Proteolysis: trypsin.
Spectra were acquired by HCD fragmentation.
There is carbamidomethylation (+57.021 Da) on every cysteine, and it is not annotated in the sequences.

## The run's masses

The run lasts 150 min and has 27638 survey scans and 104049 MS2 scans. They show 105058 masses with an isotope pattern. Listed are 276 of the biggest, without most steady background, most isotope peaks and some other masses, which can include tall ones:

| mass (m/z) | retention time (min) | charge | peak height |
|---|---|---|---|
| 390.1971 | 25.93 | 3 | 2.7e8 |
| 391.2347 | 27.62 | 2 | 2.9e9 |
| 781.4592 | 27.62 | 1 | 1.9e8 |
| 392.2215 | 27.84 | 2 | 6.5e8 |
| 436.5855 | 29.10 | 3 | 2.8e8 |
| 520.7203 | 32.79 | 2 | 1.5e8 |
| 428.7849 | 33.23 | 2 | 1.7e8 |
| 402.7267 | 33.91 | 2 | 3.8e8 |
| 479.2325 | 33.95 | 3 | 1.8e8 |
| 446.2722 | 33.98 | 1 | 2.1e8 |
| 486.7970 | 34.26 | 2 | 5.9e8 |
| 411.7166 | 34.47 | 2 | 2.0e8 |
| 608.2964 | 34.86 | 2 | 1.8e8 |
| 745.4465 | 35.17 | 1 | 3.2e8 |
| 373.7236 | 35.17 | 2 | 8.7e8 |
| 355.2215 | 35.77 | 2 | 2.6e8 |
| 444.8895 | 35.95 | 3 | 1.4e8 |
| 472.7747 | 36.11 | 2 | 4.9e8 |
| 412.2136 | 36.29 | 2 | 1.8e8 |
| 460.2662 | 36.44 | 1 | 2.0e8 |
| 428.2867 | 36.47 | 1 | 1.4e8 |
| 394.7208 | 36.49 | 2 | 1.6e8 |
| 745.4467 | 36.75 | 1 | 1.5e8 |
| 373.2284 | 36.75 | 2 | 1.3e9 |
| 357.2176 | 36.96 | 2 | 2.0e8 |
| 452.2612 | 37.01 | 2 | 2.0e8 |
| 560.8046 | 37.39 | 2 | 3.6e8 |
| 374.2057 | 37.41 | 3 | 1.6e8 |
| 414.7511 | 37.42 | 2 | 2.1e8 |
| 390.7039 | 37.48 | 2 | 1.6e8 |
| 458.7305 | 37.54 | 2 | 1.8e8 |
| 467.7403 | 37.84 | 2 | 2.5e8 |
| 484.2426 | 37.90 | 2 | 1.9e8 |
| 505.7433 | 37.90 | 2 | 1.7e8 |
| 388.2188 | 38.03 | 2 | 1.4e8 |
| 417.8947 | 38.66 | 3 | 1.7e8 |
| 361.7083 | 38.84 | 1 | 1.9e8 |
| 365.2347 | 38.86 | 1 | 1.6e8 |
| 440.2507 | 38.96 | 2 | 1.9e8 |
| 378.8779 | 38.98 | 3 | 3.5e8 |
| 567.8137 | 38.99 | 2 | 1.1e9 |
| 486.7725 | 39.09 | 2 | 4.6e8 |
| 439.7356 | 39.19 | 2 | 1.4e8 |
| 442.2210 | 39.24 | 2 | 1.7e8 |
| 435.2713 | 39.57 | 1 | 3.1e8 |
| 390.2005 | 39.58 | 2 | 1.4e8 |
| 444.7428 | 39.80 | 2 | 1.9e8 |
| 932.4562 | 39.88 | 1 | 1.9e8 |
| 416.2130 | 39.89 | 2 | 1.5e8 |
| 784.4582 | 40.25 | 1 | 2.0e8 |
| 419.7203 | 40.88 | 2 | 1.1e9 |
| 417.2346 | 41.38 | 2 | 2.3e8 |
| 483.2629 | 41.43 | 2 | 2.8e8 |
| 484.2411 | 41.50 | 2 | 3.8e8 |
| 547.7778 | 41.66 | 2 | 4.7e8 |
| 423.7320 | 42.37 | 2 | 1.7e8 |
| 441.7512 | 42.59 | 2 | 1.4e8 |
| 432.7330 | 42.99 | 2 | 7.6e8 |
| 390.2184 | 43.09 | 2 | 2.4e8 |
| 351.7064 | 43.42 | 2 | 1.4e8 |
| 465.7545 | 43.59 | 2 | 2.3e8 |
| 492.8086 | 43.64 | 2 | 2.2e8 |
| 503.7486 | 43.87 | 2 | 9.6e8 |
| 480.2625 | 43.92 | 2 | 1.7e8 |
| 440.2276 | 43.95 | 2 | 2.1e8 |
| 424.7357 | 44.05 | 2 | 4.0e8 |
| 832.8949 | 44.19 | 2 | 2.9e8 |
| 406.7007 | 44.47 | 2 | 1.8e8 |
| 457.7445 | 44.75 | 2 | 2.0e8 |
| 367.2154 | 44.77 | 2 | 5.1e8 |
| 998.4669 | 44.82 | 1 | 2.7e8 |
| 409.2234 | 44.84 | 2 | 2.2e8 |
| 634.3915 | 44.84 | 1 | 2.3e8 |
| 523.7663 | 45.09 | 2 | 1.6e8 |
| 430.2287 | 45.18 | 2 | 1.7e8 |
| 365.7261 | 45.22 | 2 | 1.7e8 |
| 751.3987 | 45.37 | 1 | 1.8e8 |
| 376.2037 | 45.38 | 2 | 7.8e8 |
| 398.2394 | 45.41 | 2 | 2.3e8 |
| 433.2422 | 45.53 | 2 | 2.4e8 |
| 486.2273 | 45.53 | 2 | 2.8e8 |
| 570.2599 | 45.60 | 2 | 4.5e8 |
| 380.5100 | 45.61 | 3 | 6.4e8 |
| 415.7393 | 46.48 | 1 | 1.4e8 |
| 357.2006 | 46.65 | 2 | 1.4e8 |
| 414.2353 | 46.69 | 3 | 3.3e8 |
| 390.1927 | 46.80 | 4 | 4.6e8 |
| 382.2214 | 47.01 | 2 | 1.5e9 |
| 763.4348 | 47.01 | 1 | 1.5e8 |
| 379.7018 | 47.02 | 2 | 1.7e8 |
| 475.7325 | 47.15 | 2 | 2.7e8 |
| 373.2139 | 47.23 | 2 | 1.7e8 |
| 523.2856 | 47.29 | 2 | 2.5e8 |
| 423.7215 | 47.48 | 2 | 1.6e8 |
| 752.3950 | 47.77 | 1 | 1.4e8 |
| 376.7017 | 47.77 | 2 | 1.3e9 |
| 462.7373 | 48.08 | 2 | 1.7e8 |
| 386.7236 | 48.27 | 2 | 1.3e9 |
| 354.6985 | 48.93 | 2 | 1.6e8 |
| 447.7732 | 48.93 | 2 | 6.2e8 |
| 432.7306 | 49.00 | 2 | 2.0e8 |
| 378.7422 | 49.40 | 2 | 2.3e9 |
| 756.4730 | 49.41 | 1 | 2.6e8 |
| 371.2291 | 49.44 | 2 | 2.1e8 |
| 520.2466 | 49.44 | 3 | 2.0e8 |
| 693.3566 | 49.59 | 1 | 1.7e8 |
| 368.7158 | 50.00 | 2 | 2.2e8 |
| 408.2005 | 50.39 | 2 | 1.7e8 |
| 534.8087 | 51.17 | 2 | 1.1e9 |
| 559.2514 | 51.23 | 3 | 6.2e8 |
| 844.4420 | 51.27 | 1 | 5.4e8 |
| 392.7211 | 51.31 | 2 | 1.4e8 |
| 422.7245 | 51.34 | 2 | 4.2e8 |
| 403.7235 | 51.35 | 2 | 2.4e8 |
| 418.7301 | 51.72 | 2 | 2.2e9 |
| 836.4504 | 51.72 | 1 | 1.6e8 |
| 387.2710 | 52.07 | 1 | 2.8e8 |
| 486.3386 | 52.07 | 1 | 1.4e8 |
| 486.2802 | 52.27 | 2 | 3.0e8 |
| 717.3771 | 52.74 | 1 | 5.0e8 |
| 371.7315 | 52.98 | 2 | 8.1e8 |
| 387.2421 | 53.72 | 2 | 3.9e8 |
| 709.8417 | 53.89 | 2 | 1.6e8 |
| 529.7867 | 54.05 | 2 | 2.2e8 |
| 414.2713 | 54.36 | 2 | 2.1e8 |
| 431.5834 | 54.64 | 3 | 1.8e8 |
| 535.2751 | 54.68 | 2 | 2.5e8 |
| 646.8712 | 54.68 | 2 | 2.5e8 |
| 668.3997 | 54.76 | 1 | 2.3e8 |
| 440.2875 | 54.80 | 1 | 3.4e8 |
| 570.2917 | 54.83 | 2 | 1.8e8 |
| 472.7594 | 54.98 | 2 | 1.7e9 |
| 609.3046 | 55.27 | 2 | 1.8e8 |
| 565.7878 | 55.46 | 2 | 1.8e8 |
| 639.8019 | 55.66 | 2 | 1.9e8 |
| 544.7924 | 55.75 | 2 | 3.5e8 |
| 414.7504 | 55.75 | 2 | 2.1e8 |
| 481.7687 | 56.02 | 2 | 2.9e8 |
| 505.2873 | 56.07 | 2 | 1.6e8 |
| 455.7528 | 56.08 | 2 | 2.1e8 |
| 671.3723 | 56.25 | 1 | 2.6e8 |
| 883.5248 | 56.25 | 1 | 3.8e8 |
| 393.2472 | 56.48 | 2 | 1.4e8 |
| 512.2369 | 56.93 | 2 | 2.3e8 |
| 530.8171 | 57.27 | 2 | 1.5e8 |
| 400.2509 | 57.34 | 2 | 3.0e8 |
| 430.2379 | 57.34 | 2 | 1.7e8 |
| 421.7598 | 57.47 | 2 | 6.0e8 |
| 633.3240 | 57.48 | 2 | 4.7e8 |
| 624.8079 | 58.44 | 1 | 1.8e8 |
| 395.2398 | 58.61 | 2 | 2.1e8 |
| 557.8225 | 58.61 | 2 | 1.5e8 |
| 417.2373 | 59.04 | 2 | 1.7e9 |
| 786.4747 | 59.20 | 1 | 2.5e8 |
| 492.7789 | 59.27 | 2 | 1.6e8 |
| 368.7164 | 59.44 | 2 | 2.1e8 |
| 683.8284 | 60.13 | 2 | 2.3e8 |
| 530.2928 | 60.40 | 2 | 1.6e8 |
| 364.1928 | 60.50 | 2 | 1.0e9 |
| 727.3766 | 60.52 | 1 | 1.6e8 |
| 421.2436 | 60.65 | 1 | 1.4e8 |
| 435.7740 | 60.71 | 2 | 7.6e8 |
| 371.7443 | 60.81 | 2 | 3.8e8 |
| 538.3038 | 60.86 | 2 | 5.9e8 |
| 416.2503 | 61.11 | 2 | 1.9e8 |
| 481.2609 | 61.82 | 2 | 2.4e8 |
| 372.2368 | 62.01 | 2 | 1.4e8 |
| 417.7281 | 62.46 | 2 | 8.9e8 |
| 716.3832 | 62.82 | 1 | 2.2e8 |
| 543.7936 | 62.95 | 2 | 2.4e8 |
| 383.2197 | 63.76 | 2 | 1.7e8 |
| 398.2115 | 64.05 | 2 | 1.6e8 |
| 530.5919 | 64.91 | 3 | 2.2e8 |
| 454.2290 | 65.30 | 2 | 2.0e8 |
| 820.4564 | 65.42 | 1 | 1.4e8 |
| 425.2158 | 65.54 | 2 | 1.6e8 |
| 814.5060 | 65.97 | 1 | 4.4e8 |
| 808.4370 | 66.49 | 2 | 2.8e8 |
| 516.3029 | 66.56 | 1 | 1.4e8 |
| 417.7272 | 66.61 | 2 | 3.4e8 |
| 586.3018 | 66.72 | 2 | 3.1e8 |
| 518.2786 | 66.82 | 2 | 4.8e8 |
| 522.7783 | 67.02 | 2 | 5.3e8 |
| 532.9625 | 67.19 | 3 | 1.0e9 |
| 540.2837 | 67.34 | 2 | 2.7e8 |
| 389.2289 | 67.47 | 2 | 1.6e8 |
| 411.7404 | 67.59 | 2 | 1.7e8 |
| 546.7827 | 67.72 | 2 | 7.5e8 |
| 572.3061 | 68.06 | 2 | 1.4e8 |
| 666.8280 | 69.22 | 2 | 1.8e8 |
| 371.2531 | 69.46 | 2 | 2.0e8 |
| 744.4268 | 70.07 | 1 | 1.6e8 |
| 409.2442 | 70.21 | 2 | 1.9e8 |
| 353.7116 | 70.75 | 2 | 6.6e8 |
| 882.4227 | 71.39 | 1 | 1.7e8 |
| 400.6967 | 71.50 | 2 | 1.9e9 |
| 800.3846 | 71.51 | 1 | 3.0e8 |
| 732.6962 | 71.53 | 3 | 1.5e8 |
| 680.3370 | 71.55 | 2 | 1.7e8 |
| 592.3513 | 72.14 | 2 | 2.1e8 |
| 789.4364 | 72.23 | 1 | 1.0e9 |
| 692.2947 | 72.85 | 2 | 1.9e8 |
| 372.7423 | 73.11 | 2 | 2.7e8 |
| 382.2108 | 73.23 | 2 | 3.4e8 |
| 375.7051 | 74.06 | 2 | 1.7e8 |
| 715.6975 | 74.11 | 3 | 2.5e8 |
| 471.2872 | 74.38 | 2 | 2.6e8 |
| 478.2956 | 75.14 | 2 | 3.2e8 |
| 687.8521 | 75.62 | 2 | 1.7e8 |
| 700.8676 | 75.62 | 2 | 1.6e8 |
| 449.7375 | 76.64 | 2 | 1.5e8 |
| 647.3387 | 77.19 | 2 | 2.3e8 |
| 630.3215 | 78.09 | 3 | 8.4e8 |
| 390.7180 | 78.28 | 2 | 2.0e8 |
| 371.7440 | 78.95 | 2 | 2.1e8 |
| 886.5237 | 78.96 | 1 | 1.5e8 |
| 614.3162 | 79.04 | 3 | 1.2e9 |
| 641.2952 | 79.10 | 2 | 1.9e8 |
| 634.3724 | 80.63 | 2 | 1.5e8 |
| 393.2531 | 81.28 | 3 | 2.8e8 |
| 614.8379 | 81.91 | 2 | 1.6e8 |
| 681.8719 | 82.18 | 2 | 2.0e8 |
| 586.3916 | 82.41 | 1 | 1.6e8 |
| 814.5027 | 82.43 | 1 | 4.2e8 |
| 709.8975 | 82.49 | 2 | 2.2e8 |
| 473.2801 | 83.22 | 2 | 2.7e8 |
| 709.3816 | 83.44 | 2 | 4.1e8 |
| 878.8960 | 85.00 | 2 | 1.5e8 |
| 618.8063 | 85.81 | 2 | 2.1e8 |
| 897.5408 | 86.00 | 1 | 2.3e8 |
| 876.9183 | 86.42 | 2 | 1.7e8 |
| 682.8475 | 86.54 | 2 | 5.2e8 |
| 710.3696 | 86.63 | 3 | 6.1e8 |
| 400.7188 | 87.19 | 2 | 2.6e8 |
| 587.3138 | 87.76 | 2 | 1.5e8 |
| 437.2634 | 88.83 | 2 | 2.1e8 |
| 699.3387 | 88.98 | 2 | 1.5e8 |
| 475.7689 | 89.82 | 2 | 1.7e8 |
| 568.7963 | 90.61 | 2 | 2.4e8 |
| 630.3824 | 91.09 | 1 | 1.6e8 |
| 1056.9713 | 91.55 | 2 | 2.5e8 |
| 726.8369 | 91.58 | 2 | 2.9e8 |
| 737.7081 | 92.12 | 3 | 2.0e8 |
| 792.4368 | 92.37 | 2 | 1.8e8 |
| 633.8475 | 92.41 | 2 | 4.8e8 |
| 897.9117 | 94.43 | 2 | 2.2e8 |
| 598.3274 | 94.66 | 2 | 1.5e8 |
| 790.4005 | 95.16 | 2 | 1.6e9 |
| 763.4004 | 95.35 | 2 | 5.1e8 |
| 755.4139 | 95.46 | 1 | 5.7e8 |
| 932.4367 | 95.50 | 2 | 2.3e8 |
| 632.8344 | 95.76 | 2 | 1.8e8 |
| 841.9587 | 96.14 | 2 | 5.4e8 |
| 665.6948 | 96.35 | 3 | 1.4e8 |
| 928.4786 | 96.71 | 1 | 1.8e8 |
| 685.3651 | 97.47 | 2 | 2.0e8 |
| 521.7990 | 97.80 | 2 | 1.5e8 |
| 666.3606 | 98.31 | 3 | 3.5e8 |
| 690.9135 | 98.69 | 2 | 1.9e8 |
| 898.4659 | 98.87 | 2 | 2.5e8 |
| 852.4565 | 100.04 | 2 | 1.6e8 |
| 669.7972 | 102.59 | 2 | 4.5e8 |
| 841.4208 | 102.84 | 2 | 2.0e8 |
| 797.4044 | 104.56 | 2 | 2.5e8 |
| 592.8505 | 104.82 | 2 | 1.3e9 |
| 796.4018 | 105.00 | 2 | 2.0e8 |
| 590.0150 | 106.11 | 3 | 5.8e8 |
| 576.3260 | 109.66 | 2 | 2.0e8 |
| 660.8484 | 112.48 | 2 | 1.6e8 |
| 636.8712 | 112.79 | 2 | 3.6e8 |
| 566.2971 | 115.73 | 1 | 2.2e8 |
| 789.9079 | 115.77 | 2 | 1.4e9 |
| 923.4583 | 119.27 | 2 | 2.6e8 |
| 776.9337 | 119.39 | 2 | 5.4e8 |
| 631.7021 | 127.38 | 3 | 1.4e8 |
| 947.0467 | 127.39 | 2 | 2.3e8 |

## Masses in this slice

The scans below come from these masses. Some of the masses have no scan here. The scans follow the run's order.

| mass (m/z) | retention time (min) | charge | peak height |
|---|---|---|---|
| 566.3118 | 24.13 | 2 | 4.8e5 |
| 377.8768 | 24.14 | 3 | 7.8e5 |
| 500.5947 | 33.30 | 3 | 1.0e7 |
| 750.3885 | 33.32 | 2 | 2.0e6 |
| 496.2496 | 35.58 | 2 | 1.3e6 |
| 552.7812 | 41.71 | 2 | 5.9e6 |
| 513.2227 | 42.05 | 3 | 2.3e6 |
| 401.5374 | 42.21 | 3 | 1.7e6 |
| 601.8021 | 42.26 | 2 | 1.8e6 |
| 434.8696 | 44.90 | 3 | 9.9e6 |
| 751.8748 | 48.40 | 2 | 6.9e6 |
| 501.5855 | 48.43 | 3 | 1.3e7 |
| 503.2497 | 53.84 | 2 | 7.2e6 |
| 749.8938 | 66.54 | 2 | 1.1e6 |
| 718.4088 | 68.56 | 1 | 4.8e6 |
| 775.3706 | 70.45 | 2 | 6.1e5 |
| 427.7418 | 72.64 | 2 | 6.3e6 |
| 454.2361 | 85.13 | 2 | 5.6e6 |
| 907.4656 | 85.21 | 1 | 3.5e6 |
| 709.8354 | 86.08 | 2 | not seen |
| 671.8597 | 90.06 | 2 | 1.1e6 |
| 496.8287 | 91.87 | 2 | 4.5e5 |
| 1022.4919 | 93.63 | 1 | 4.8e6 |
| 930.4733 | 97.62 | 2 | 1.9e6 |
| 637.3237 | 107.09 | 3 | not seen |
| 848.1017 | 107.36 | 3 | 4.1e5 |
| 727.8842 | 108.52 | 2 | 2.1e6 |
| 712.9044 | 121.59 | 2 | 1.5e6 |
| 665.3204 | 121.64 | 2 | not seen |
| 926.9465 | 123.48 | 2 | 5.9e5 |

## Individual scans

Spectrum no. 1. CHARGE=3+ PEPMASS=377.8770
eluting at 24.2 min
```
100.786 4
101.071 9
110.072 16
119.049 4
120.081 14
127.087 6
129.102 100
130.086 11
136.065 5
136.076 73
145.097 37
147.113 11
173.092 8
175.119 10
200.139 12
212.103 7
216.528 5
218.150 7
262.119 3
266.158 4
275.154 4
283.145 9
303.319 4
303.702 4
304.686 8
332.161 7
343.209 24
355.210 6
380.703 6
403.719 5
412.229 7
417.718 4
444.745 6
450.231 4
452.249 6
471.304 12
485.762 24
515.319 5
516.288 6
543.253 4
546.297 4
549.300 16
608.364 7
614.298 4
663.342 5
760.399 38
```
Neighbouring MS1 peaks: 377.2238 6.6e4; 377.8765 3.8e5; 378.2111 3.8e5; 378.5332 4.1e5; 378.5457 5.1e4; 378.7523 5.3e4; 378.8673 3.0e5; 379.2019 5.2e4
Identified fragments:
- 129.102: y1-H2O
- 130.086: y1-NH3
- 136.076: Imm-Y
- 145.097: y3^2
- 147.113: y1
- 173.092: b2
- 200.139: y2-H2O
- 218.150: y2
- 275.154: y5^2
- 332.161: internal PYA
- 380.703: y7^2
- 444.745: y8^2
- 452.249: y4
- 543.253: internal PNPYA
- 549.300: y5
- 663.342: y6
- 760.399: y7
Top hit: TAAKPNPYAAK
Estimated probability: 0.99
Lower-ranked matches: -

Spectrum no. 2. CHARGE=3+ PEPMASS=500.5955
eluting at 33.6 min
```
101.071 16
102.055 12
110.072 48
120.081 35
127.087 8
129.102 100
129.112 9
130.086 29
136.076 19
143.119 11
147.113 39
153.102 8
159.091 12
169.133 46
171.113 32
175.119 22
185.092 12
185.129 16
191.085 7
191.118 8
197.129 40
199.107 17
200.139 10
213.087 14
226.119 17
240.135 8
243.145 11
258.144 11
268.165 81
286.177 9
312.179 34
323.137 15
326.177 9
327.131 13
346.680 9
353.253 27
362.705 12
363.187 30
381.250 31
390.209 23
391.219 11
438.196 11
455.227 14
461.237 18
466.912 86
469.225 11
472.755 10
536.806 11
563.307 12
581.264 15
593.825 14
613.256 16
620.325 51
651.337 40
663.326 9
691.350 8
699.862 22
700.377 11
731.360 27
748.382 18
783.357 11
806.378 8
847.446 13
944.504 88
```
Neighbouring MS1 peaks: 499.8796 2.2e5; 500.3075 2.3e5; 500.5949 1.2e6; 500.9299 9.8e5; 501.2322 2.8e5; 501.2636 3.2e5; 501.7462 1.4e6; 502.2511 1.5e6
Identified fragments:
- 101.071: Imm-Q
- 102.055: Imm-E
- 129.102: y1-H2O
- 130.086: y1-NH3
- 147.113: y1
- 171.113: a2
- 199.107: b2
- 258.144: y2-H2O
- 327.131: internal PDN
- 363.187: y3
- 455.227: internal PDNK
- 466.912: y13^3
- 472.755: y9^2
- 536.806: y10^2
- 563.307: y5
- 593.825: y11^2
- 620.325: y6
- 651.337: y12^2
- 691.350: y13-NH3^2
- 699.862: y13^2
- 731.360: y7-NH3
- 748.382: y7
- 847.446: y8
- 944.504: y9
Top hit: TPDNKPVQGSISEK
Estimated probability: 0.99
Lower-ranked matches: -

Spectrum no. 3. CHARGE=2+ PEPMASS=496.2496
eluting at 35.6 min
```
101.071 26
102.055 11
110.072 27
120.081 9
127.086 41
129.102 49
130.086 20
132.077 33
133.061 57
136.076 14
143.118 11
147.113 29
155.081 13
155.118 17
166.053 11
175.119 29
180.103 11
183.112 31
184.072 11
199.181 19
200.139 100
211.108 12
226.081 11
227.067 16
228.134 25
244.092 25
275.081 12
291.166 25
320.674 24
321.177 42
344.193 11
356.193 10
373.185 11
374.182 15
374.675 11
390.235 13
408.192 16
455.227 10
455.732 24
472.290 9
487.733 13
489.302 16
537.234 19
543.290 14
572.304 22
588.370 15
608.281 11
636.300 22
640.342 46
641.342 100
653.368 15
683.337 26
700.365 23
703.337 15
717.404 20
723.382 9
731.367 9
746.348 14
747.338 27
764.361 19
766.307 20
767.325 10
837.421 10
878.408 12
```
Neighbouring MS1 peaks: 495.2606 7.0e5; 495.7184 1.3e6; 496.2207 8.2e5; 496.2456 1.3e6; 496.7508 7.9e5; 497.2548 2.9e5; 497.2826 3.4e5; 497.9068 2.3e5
Identified fragments:
- 101.071: Imm-Q
- 102.055: Imm-E
- 129.102: y1-H2O
- 130.086: y1-NH3
- 147.113: y1
- 200.139: a2
- 211.108: b2-NH3
- 228.134: b2
- 344.193: y3-CH4SO
- 356.193: b3
- 408.192: y3
- 487.733: parent-NH3^2
- 537.234: y4
- 572.304: y5-CH4SO
- 636.300: y5
- 700.365: y6-CH4SO
- 746.348: y6-H2O
- 747.338: y6-NH3
- 764.361: y6
Top hit: NLQVENM(ox)K
Estimated probability: 0.99
Lower-ranked matches: -

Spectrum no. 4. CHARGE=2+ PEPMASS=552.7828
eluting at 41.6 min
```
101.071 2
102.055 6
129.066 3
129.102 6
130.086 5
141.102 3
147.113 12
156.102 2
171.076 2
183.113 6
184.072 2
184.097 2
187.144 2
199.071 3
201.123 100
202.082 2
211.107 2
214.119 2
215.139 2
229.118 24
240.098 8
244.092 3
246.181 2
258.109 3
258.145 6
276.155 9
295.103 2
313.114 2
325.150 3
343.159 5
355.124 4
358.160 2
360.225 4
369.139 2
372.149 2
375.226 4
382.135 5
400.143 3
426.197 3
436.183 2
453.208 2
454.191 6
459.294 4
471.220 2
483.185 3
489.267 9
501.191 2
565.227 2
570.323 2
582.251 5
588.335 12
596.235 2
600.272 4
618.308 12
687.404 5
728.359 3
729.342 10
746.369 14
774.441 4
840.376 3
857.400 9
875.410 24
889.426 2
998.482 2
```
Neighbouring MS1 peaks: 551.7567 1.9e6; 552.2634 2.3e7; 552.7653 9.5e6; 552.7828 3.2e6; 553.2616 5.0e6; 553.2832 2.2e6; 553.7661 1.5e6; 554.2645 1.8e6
Identified fragments:
- 102.055: a1
- 129.102: y1-H2O
- 130.086: y1-NH3
- 147.113: y1
- 199.071: b2-H2O
- 246.181: y2
- 313.114: b3-H2O
- 360.225: y3
- 400.143: b4-H2O
- 459.294: y4
- 570.323: y5-H2O
- 588.335: y5
- 687.404: y6
- 774.441: y7
Top hit: ESNSVEVNVK
Estimated probability: 0.99
Lower-ranked matches: -
Probable co-eluting peptide: DLEQENVEK [z=2] - b2 229.118, y2 276.155, b3 358.160, y3 375.226, y4 489.267, y5 618.308, y6 746.369, y7 875.410

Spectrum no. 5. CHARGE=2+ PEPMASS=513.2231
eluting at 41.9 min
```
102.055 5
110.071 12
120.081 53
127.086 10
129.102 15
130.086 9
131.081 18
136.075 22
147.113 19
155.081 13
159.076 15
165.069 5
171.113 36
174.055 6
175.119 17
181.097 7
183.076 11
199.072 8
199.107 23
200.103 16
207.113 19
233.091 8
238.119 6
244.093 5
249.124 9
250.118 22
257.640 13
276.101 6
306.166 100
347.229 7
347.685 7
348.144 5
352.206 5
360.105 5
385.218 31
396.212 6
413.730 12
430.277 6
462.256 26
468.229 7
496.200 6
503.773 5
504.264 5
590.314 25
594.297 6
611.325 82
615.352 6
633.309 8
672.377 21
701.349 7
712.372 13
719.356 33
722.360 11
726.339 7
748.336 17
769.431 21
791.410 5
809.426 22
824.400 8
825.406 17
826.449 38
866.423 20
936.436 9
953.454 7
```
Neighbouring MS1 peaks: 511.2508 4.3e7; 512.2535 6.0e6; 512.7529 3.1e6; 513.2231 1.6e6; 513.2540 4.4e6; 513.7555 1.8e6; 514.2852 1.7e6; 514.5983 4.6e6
Identified fragments:
- 102.055: Imm-E
- 129.102: y1-H2O
- 130.086: y1-NH3
- 136.075: Imm-Y
- 147.113: y1
- 250.118: a2
- 504.264: y4
- 633.309: y5
- 748.336: y6
Top hit: NYDEDIEK
Estimated probability: 0.90
Lower-ranked matches: -

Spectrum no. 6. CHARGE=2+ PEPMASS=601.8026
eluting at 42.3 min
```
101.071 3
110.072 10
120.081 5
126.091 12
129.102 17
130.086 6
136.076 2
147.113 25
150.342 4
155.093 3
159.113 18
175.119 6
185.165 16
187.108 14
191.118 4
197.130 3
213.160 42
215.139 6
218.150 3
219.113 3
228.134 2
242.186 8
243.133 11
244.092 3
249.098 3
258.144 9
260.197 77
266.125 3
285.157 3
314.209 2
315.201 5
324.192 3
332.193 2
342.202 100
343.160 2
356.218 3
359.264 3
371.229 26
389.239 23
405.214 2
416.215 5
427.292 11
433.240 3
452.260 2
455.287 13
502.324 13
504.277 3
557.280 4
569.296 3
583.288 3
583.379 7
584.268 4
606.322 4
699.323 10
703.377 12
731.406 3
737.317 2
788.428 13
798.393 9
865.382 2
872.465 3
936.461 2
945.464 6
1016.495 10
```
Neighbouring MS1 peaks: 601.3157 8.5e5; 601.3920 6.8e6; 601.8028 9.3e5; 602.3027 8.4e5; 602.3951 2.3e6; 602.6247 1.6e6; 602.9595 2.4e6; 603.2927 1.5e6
Identified fragments:
- 110.072: Imm-H
- 120.081: Imm-F
- 129.102: y1-H2O
- 130.086: y1-NH3
- 147.113: y1
- 159.113: a2
- 187.108: b2
- 218.150: y2
- 258.144: b3
- 315.201: y3
- 405.214: b4
- 452.260: y4
- 504.277: b5
- 699.323: y6
- 798.393: y7
- 945.464: y8
- 1016.495: y9
Top hit: SVAFVSCHPAK
Estimated probability: 0.99
Lower-ranked matches: -

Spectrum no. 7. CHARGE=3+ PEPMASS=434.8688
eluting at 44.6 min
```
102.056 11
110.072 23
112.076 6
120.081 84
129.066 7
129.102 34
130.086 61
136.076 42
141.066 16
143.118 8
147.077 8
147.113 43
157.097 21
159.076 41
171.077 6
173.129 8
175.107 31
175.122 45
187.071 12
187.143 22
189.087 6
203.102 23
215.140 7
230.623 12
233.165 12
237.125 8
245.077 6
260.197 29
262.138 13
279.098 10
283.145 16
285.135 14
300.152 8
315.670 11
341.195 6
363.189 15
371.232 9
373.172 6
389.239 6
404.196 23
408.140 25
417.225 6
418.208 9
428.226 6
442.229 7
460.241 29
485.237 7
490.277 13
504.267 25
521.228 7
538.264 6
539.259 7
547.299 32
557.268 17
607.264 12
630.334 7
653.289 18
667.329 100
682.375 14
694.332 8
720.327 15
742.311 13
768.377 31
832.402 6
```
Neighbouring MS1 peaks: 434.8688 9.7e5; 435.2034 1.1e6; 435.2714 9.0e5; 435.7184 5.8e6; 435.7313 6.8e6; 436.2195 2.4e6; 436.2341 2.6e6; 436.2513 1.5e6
Identified fragments:
- 102.056: Imm-E
- 110.072: Imm-H
- 120.081: Imm-F
- 129.102: y1-H2O
- 130.086: y1-NH3
- 147.113: y1
- 159.076: a2
- 187.071: b2
- 230.623: y4^2
- 262.138: y2
- 363.189: y3
- 373.172: internal GVDT
- 442.229: y4-H2O
- 460.241: y4
- 485.237: y9^2
- 521.228: b10^2
- 742.311: b7
- 832.402: y8
Top hit: GEFHGVDTPTDK
Estimated probability: 0.99
Lower-ranked matches: -

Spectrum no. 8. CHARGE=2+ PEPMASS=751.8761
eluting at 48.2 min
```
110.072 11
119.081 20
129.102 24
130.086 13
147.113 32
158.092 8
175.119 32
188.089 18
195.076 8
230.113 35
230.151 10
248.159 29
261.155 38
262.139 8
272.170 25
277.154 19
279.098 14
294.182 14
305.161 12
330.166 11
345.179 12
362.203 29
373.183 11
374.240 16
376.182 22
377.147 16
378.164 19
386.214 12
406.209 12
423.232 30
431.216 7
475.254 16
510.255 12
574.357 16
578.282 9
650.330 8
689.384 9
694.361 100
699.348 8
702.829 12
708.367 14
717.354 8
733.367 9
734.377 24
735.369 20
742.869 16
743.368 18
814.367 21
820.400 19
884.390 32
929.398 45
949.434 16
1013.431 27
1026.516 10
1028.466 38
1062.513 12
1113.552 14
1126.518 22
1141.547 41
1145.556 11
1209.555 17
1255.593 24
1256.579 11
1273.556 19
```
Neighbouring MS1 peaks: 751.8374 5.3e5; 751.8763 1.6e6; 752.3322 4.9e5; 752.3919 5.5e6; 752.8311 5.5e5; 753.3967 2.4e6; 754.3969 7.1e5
Identified fragments:
- 129.102: y1-H2O
- 130.086: y1-NH3
- 147.113: y1
- 230.151: y2-H2O
- 248.159: y2
- 345.179: y3-NH3
- 362.203: y3
- 373.183: b3
- 574.357: y5
- 689.384: y6
- 694.361: y12^2
- 699.348: b6
- 742.869: parent-H2O^2
- 743.368: parent-NH3^2
- 814.367: b7
- 929.398: b8
- 1028.466: b9
- 1113.552: y10-NH3
- 1141.547: b10
- 1255.593: b11
Top hit: DTRPQTDDVLNTK
Estimated probability: 0.99
Lower-ranked matches: -

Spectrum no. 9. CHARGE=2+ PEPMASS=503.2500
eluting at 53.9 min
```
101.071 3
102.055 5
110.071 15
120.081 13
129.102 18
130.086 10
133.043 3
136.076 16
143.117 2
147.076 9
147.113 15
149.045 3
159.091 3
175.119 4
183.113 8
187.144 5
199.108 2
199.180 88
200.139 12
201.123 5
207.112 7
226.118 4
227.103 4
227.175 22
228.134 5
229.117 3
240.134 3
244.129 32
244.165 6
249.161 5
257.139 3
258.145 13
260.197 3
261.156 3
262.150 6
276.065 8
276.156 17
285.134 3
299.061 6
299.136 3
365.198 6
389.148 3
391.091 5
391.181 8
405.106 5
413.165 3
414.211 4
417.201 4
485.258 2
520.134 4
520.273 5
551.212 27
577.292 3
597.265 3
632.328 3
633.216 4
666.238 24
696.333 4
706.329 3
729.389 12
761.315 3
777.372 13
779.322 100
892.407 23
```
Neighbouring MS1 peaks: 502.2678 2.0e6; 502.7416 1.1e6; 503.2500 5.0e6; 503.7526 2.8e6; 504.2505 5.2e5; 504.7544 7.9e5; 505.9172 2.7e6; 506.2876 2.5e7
Identified fragments:
- 102.055: Imm-E
- 129.102: y1-H2O
- 130.086: y1-NH3
- 133.043: Imm-C(cam)
- 147.113: y1
- 199.180: a2
- 201.123: internal LD-CO
- 227.175: b2
- 229.117: internal LD
- 258.145: y2-H2O
- 276.065: internal DC
- 276.156: y2
- 389.148: internal LDC
- 391.091: internal DCD
- 391.181: y3
- 405.106: internal CDE
- 520.134: internal DCDE
- 551.212: y4
- 666.238: y5
- 761.315: y6-H2O
- 779.322: y6
- 892.407: y7
Top hit: IILDCDEK
Estimated probability: 0.99
Lower-ranked matches: -

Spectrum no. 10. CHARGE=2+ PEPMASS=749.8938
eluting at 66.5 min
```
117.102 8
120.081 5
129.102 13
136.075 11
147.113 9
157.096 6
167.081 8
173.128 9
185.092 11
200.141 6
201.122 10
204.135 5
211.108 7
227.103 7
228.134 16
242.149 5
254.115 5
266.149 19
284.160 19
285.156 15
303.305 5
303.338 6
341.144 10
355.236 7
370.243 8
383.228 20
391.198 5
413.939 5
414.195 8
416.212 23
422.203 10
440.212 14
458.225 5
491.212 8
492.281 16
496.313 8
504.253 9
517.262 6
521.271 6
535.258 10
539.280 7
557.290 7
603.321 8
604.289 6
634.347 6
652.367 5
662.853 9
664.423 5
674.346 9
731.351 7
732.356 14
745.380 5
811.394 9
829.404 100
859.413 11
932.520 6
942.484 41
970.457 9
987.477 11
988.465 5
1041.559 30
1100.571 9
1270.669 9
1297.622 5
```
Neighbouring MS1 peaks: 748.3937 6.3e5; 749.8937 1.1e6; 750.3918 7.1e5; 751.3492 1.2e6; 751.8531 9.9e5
Identified fragments:
- 129.102: y1-H2O
- 147.113: y1
- 157.096: internal SP-CO
- 167.081: internal SP-H2O
- 185.092: internal SP
- 204.135: y2
- 254.115: b3-H2O
- 266.149: internal PSV-H2O
- 284.160: internal PSV
- 341.144: b4-H2O
- 383.228: internal PSVV
- 414.195: internal PSQT
- 416.212: y4
- 440.212: b5-H2O
- 458.225: b5
- 496.313: internal PSVVL
- 517.262: y5
- 539.280: b6-H2O
- 557.290: b6
- 652.367: b7-H2O
- 662.853: y13^2
- 732.356: y7
- 811.394: y8-H2O
- 829.404: y8
- 942.484: y9
- 1041.559: y10
Top hit: SSPSVVLPSQTPDGK
Estimated probability: 0.99
Lower-ranked matches: -

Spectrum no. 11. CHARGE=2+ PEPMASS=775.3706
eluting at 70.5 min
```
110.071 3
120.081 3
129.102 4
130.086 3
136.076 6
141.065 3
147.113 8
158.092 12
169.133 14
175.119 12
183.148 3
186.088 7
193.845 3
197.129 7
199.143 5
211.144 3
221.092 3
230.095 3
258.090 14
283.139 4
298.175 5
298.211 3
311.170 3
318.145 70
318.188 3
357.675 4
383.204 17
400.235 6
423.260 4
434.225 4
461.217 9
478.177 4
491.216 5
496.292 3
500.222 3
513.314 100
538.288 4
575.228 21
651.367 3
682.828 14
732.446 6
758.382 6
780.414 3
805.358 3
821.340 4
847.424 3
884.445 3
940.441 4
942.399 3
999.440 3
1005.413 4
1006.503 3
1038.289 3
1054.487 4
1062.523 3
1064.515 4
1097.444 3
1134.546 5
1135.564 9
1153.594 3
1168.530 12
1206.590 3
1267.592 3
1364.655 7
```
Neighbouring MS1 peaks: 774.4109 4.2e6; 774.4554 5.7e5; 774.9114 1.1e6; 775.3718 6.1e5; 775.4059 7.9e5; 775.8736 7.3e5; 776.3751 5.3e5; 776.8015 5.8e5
Identified fragments:
- 129.102: y1-H2O
- 130.086: y1-NH3
- 136.076: Imm-Y
- 147.113: y1
- 158.092: a2
- 186.088: b2
- 283.139: b3
- 423.260: y3
- 538.288: y4
- 651.367: y5
- 682.828: y11^2
- 780.414: y6
- 940.441: y7
- 1054.487: y8
- 1168.530: y9
- 1267.592: y10
- 1364.655: y11
Top hit: NAPVNNCEIDYIK
Estimated probability: 0.99
Lower-ranked matches: -

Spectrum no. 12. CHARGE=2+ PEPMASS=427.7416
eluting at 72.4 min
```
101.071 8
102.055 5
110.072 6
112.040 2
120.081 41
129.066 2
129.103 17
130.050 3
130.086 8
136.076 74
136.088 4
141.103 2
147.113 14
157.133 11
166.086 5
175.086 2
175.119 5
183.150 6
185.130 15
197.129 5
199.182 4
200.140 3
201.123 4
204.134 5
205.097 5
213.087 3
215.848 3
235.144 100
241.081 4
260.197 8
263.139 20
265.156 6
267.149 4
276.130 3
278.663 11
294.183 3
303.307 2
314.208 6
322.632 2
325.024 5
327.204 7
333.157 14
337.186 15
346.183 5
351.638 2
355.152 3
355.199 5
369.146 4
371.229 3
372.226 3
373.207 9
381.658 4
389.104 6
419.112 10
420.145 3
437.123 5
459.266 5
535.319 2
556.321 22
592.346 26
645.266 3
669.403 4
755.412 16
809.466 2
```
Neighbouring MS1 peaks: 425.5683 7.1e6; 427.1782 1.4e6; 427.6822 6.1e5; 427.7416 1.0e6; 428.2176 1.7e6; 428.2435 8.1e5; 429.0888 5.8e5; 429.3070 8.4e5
Identified fragments:
- 101.071: Imm-Q
- 120.081: Imm-F
- 129.103: y1-H2O
- 130.086: y1-NH3
- 136.076: Imm-Y
- 147.113: y1
- 205.097: internal GF
- 235.144: a2
- 260.197: y2
- 263.139: b2
- 333.157: internal GFQ
- 371.229: y3-NH3
- 535.319: y4
- 592.346: y5
- 755.412: y6
Top hit: VYGFQLK
Estimated probability: 0.99
Lower-ranked matches: -

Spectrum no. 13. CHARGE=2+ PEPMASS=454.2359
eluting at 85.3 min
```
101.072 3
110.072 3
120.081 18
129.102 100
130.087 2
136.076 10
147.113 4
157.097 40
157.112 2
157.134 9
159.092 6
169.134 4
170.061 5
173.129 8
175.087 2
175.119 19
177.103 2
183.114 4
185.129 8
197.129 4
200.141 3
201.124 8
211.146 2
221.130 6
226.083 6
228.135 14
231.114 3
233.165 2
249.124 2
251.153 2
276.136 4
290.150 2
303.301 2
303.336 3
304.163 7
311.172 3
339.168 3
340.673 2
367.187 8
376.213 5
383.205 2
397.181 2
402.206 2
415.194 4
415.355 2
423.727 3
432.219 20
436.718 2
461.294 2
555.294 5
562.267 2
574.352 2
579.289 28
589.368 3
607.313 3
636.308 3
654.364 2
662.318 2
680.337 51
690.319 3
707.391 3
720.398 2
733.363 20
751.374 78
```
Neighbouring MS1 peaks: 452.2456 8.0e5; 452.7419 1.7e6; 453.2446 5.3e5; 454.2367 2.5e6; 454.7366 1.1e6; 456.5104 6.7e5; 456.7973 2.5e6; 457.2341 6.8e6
Identified fragments:
- 101.072: Imm-Q
- 120.081: Imm-F
- 129.102: a1
- 157.097: b1
- 175.119: y1
- 200.141: a2
- 221.130: internal TF-CO
- 228.135: b2
- 231.114: internal TF-H2O
- 249.124: internal TF
- 276.136: internal FQ
- 290.150: y4^2
- 304.163: y2
- 311.172: b3-H2O
- 340.673: y5^2
- 367.187: y6-H2O^2
- 415.194: y3-NH3
- 432.219: y3
- 562.267: y4-NH3
- 579.289: y4
- 680.337: y5
- 751.374: y6
Top hit: (carb)-IATFQER
Estimated probability: 0.85
Lower-ranked matches: -

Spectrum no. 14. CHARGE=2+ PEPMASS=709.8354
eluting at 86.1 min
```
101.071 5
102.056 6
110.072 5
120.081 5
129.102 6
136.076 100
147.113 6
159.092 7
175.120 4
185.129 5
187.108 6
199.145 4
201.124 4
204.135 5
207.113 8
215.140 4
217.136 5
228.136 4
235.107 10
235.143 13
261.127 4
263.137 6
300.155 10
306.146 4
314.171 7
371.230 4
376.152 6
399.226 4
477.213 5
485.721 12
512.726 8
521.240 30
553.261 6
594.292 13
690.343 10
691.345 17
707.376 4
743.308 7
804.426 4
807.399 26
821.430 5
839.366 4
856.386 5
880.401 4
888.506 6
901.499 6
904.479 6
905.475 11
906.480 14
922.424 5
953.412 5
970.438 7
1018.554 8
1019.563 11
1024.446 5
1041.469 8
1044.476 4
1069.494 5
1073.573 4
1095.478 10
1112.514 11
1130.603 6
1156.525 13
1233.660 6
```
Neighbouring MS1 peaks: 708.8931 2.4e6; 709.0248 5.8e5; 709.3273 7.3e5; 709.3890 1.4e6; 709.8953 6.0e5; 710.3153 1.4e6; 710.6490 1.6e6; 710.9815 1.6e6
Identified fragments:
- 102.056: Imm-E
- 120.081: Imm-F
- 136.076: Imm-Y
- 175.120: y1
- 235.143: a2
- 263.137: b2
- 807.399: y7
- 922.424: y8
- 1069.494: y9
- 1156.525: y10
Top hit: VYSFDPVGSYER
Estimated probability: 0.75
Lower-ranked matches: -

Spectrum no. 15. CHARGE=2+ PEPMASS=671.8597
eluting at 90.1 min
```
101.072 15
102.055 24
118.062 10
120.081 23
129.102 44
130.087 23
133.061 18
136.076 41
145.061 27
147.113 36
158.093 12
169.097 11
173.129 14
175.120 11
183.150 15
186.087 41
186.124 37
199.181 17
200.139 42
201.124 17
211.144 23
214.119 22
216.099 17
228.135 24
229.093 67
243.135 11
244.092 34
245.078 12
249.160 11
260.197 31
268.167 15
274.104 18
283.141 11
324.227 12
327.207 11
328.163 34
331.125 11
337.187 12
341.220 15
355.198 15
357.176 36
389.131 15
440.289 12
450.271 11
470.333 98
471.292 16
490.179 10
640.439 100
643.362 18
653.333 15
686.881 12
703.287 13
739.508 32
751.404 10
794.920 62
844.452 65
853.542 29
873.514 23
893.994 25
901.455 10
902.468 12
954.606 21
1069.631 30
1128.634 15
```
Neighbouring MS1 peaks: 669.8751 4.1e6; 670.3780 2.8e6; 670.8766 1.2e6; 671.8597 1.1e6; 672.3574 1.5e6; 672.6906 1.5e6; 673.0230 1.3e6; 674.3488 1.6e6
Identified fragments:
- 102.055: Imm-E
- 129.102: y1-H2O
- 130.087: y1-NH3
- 145.061: b2
- 147.113: y1
- 260.197: y2
- 268.167: internal GLP
- 274.104: b3
- 324.227: internal LPI
- 331.125: internal DTN
- 389.131: b4
- 470.333: y4
- 490.179: b5
- 640.439: y6
- 703.287: b7
- 739.508: y7
- 853.542: y8
- 954.606: y9
- 1069.631: y10
Top hit: SGEDTNVGLPILK
Estimated probability: 0.90
Lower-ranked matches: -

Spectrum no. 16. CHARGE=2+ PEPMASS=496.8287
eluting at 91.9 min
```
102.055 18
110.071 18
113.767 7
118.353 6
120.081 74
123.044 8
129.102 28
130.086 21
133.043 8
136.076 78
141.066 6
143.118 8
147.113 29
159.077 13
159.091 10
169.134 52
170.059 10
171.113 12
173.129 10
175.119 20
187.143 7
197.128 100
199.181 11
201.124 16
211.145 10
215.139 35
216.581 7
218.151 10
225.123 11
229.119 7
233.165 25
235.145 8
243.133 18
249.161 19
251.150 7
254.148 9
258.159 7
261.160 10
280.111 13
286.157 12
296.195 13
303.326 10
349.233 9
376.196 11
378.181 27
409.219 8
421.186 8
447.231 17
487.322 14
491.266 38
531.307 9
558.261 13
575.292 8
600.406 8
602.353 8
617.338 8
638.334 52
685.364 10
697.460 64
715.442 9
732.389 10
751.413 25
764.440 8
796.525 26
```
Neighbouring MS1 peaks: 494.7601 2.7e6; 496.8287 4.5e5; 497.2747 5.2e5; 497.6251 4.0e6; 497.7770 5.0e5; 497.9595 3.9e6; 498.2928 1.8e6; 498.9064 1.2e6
Identified fragments: no assignments
Top hit: no peptide assigned

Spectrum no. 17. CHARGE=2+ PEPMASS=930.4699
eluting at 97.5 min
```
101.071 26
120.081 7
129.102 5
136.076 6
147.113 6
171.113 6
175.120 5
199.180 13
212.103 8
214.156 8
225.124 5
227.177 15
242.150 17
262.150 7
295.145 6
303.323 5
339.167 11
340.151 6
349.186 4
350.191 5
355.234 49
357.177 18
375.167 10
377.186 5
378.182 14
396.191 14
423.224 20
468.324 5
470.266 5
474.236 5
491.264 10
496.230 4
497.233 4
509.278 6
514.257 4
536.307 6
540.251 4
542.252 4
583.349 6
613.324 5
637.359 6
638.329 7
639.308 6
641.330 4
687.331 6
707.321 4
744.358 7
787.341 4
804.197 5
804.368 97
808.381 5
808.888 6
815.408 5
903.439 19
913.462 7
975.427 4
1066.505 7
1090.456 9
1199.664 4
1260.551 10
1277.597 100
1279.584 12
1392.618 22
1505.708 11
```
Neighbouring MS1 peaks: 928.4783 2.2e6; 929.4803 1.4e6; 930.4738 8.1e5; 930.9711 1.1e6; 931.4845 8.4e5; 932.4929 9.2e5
Identified fragments:
- 101.071: Imm-Q
- 136.076: Imm-Y
- 175.120: y1
- 199.180: a2
- 212.103: internal PN
- 214.156: internal LQ-CO
- 227.177: b2
- 242.150: internal LQ
- 262.150: y2
- 355.234: b3
- 357.177: internal QID
- 375.167: internal PNY
- 377.186: internal NYV
- 468.324: b4
- 470.266: internal LQID
- 474.236: internal PNYV
- 583.349: b5
- 639.308: y11^2
- 707.321: y6
- 744.358: y13-H2O^2
- 787.341: y7-NH3
- 804.368: y7
- 808.381: y14-H2O^2
- 808.888: y14-H2O^2 M+1
- 903.439: y8
- 1066.505: y9
- 1277.597: y11
- 1392.618: y12
- 1505.708: y13
Top hit: ILQIDPNYVPGQMESR
Estimated probability: 0.99
Lower-ranked matches: -

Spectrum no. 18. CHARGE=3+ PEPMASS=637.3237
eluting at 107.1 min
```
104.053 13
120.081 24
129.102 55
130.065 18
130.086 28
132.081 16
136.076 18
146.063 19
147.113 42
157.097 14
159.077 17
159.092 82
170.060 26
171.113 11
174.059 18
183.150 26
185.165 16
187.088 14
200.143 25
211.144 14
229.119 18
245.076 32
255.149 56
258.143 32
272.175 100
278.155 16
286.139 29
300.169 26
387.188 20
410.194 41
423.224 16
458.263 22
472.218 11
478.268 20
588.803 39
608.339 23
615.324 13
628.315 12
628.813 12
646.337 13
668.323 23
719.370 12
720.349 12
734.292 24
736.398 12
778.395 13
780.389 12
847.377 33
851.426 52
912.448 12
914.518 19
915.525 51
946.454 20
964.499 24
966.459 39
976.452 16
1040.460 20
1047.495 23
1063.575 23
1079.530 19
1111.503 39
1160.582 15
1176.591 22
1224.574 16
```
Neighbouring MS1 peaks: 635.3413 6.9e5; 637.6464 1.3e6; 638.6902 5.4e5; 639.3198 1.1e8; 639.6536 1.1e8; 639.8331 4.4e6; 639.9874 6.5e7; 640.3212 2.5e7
Identified fragments:
- 104.053: Imm-M
- 120.081: Imm-F
- 129.102: y1-H2O
- 130.086: y1-NH3
- 146.063: a1
- 147.113: y1
- 174.059: b1
- 608.339: y6
- 719.370: y7-NH3
- 734.292: b6
- 736.398: y7
- 847.377: b7
- 851.426: y8
- 1063.575: y10
Top hit: (ac)-MDPHNPIVLDQGTGFVK
Estimated probability: 0.99
Lower-ranked matches: -

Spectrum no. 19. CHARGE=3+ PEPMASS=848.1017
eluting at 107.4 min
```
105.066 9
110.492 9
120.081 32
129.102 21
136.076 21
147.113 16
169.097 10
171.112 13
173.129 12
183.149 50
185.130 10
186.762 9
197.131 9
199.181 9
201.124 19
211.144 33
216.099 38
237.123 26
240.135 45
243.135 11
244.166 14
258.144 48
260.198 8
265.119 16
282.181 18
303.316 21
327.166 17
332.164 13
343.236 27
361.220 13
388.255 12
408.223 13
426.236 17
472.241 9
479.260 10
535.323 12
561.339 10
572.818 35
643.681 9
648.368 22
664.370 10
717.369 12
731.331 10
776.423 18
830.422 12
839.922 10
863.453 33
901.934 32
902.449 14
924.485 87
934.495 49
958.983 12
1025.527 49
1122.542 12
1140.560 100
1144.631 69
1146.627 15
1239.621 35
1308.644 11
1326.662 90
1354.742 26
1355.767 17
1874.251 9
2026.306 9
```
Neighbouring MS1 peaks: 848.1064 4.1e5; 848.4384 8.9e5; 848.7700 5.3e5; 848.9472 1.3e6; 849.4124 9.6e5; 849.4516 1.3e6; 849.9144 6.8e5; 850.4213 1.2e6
Identified fragments:
- 120.081: Imm-F
- 136.076: Imm-Y
- 237.123: a2
- 265.119: b2
- 282.181: internal APL
- 361.220: y3
- 561.339: y5
- 572.818: y11^2
- 648.368: y6
- 776.423: y7
- 863.453: y8
- 934.495: y9
- 1144.631: y11
Top hit: TYSFSSSVSGNAPLPLASQSSLVSR
Estimated probability: 0.90
Lower-ranked matches: -

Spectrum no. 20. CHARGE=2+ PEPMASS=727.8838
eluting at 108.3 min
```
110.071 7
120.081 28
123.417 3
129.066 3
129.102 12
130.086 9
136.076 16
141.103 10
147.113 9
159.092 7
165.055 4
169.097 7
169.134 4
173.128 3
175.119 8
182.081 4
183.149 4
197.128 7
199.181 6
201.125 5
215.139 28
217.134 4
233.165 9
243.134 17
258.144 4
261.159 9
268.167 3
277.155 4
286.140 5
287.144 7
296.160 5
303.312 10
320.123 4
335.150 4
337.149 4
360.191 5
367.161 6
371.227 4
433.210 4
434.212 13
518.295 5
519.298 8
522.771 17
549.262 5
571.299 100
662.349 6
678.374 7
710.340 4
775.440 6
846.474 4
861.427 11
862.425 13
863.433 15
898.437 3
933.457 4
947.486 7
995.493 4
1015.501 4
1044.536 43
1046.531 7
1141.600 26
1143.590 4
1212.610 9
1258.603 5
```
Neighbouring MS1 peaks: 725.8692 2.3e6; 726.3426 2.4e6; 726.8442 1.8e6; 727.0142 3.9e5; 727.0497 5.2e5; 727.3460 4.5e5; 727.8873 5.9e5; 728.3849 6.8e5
Identified fragments:
- 129.102: y1-H2O
- 130.086: y1-NH3
- 141.103: internal AP-CO
- 147.113: y1
- 169.097: internal AP
- 215.139: a2
- 243.134: b2
- 286.140: internal GDL
- 296.160: b3-H2O
- 367.161: internal PPGD
- 522.771: y9^2
- 549.262: y4
- 571.299: y10^2
- 662.349: y5
- 775.440: y6
- 947.486: y8
- 1044.536: y9
- 1141.600: y10
- 1212.610: y11
Top hit: EIAPPGDLLECLK
Estimated probability: 0.99
Lower-ranked matches: -

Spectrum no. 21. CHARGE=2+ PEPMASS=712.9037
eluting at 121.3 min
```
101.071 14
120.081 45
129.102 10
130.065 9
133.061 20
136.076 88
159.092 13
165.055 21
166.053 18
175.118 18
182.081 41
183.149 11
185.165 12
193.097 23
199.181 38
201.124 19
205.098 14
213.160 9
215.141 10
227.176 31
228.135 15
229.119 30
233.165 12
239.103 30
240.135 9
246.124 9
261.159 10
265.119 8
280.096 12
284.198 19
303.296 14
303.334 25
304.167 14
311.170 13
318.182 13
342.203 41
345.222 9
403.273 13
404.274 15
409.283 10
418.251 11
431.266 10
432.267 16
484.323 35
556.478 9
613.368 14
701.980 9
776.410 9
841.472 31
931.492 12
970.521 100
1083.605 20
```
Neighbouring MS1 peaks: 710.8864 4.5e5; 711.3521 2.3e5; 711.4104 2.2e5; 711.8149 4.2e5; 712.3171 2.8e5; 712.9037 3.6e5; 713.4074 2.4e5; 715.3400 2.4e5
Identified fragments:
- 175.118: y1
- 201.124: a2
- 229.119: b2
- 342.203: b3
- 484.323: y4
- 613.368: y5
- 841.472: y7
- 970.521: y8
- 1083.605: y9
Top hit: LDLIEEVEPLVR
Estimated probability: 0.99
Lower-ranked matches: -

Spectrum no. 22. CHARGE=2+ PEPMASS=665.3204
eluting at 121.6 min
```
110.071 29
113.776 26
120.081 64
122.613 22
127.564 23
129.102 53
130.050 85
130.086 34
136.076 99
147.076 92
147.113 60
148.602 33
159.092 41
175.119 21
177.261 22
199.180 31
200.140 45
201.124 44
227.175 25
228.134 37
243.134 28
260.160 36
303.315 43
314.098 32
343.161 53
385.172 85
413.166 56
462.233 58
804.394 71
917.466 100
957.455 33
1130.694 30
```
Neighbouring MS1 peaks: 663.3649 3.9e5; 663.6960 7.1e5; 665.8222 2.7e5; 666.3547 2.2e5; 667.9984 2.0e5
Identified fragments:
- 129.102: y1-H2O
- 130.086: y1-NH3
- 147.113: y1
- 159.092: Imm-W
- 314.098: b3
- 343.161: internal LND
- 385.172: a4
- 413.166: b4
- 462.233: y3
- 804.394: y6
- 917.466: y7
Top hit: (pyro)-QSDVLNDIWEK
Estimated probability: 0.99
Lower-ranked matches: -

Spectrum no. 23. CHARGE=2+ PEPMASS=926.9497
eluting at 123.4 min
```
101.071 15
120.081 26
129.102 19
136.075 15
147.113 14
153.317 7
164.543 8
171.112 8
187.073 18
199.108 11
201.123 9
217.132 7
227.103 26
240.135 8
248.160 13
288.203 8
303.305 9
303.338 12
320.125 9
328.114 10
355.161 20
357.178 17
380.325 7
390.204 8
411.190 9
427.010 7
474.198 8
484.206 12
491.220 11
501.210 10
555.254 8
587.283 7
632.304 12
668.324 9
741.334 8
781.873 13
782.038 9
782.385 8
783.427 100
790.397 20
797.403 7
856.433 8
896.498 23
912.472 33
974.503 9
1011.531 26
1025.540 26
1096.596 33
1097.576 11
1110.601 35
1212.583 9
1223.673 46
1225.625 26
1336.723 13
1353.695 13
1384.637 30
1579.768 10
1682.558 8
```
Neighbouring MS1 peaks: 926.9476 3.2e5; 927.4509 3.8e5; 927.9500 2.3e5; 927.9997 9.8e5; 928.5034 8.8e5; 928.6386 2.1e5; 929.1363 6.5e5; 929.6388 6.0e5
Identified fragments:
- 101.071: Imm-Q
- 120.081: Imm-F
- 129.102: y1-H2O
- 147.113: y1
- 187.073: b2
- 248.160: y2
- 355.161: internal PEQ
- 484.206: internal PEQE
- 668.324: internal PEQEAI
- 781.873: y14-NH3^2
- 783.427: y7
- 790.397: y14^2
- 912.472: y8
- 1025.540: y9
- 1096.596: y10
- 1225.625: y11
- 1353.695: y12
- 1579.768: y14
Top hit: DASPEQEAIESFTSLTK
Estimated probability: 0.99
Lower-ranked matches: -

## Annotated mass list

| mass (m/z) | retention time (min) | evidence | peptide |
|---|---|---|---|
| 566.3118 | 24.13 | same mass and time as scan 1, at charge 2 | TAAKPNPYAAK |
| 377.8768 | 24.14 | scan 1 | TAAKPNPYAAK |
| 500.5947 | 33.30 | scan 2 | TPDNKPVQGSISEK |
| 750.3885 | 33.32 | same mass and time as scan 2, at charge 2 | TPDNKPVQGSISEK |
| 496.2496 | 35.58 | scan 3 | NLQVENM(ox)K |
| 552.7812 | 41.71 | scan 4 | ESNSVEVNVK |
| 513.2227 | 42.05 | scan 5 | NYDEDIEK |
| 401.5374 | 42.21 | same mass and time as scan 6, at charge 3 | SVAFVSCHPAK |
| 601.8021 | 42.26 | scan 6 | SVAFVSCHPAK |
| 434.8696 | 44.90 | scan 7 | GEFHGVDTPTDK |
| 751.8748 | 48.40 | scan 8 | DTRPQTDDVLNTK |
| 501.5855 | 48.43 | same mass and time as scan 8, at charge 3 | DTRPQTDDVLNTK |
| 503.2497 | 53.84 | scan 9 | IILDCDEK |
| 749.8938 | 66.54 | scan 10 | SSPSVVLPSQTPDGK |
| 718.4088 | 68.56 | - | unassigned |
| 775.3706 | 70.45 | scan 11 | NAPVNNCEIDYIK |
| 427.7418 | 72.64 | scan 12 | VYGFQLK |
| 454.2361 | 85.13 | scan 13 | (carb)-IATFQER |
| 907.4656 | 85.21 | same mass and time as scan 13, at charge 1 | (carb)-IATFQER |
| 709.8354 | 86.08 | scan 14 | VYSFDPVGSYER (uncertain) |
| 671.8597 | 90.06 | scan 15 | SGEDTNVGLPILK |
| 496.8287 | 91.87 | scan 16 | unassigned |
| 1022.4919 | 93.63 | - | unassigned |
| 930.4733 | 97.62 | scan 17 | ILQIDPNYVPGQMESR |
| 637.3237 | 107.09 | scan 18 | (ac)-MDPHNPIVLDQGTGFVK |
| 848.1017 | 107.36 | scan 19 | TYSFSSSVSGNAPLPLASQSSLVSR |
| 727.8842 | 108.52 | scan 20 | EIAPPGDLLECLK |
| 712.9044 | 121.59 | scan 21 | LDLIEEVEPLVR |
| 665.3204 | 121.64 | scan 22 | (pyro)-QSDVLNDIWEK |
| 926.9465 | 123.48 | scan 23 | DASPEQEAIESFTSLTK |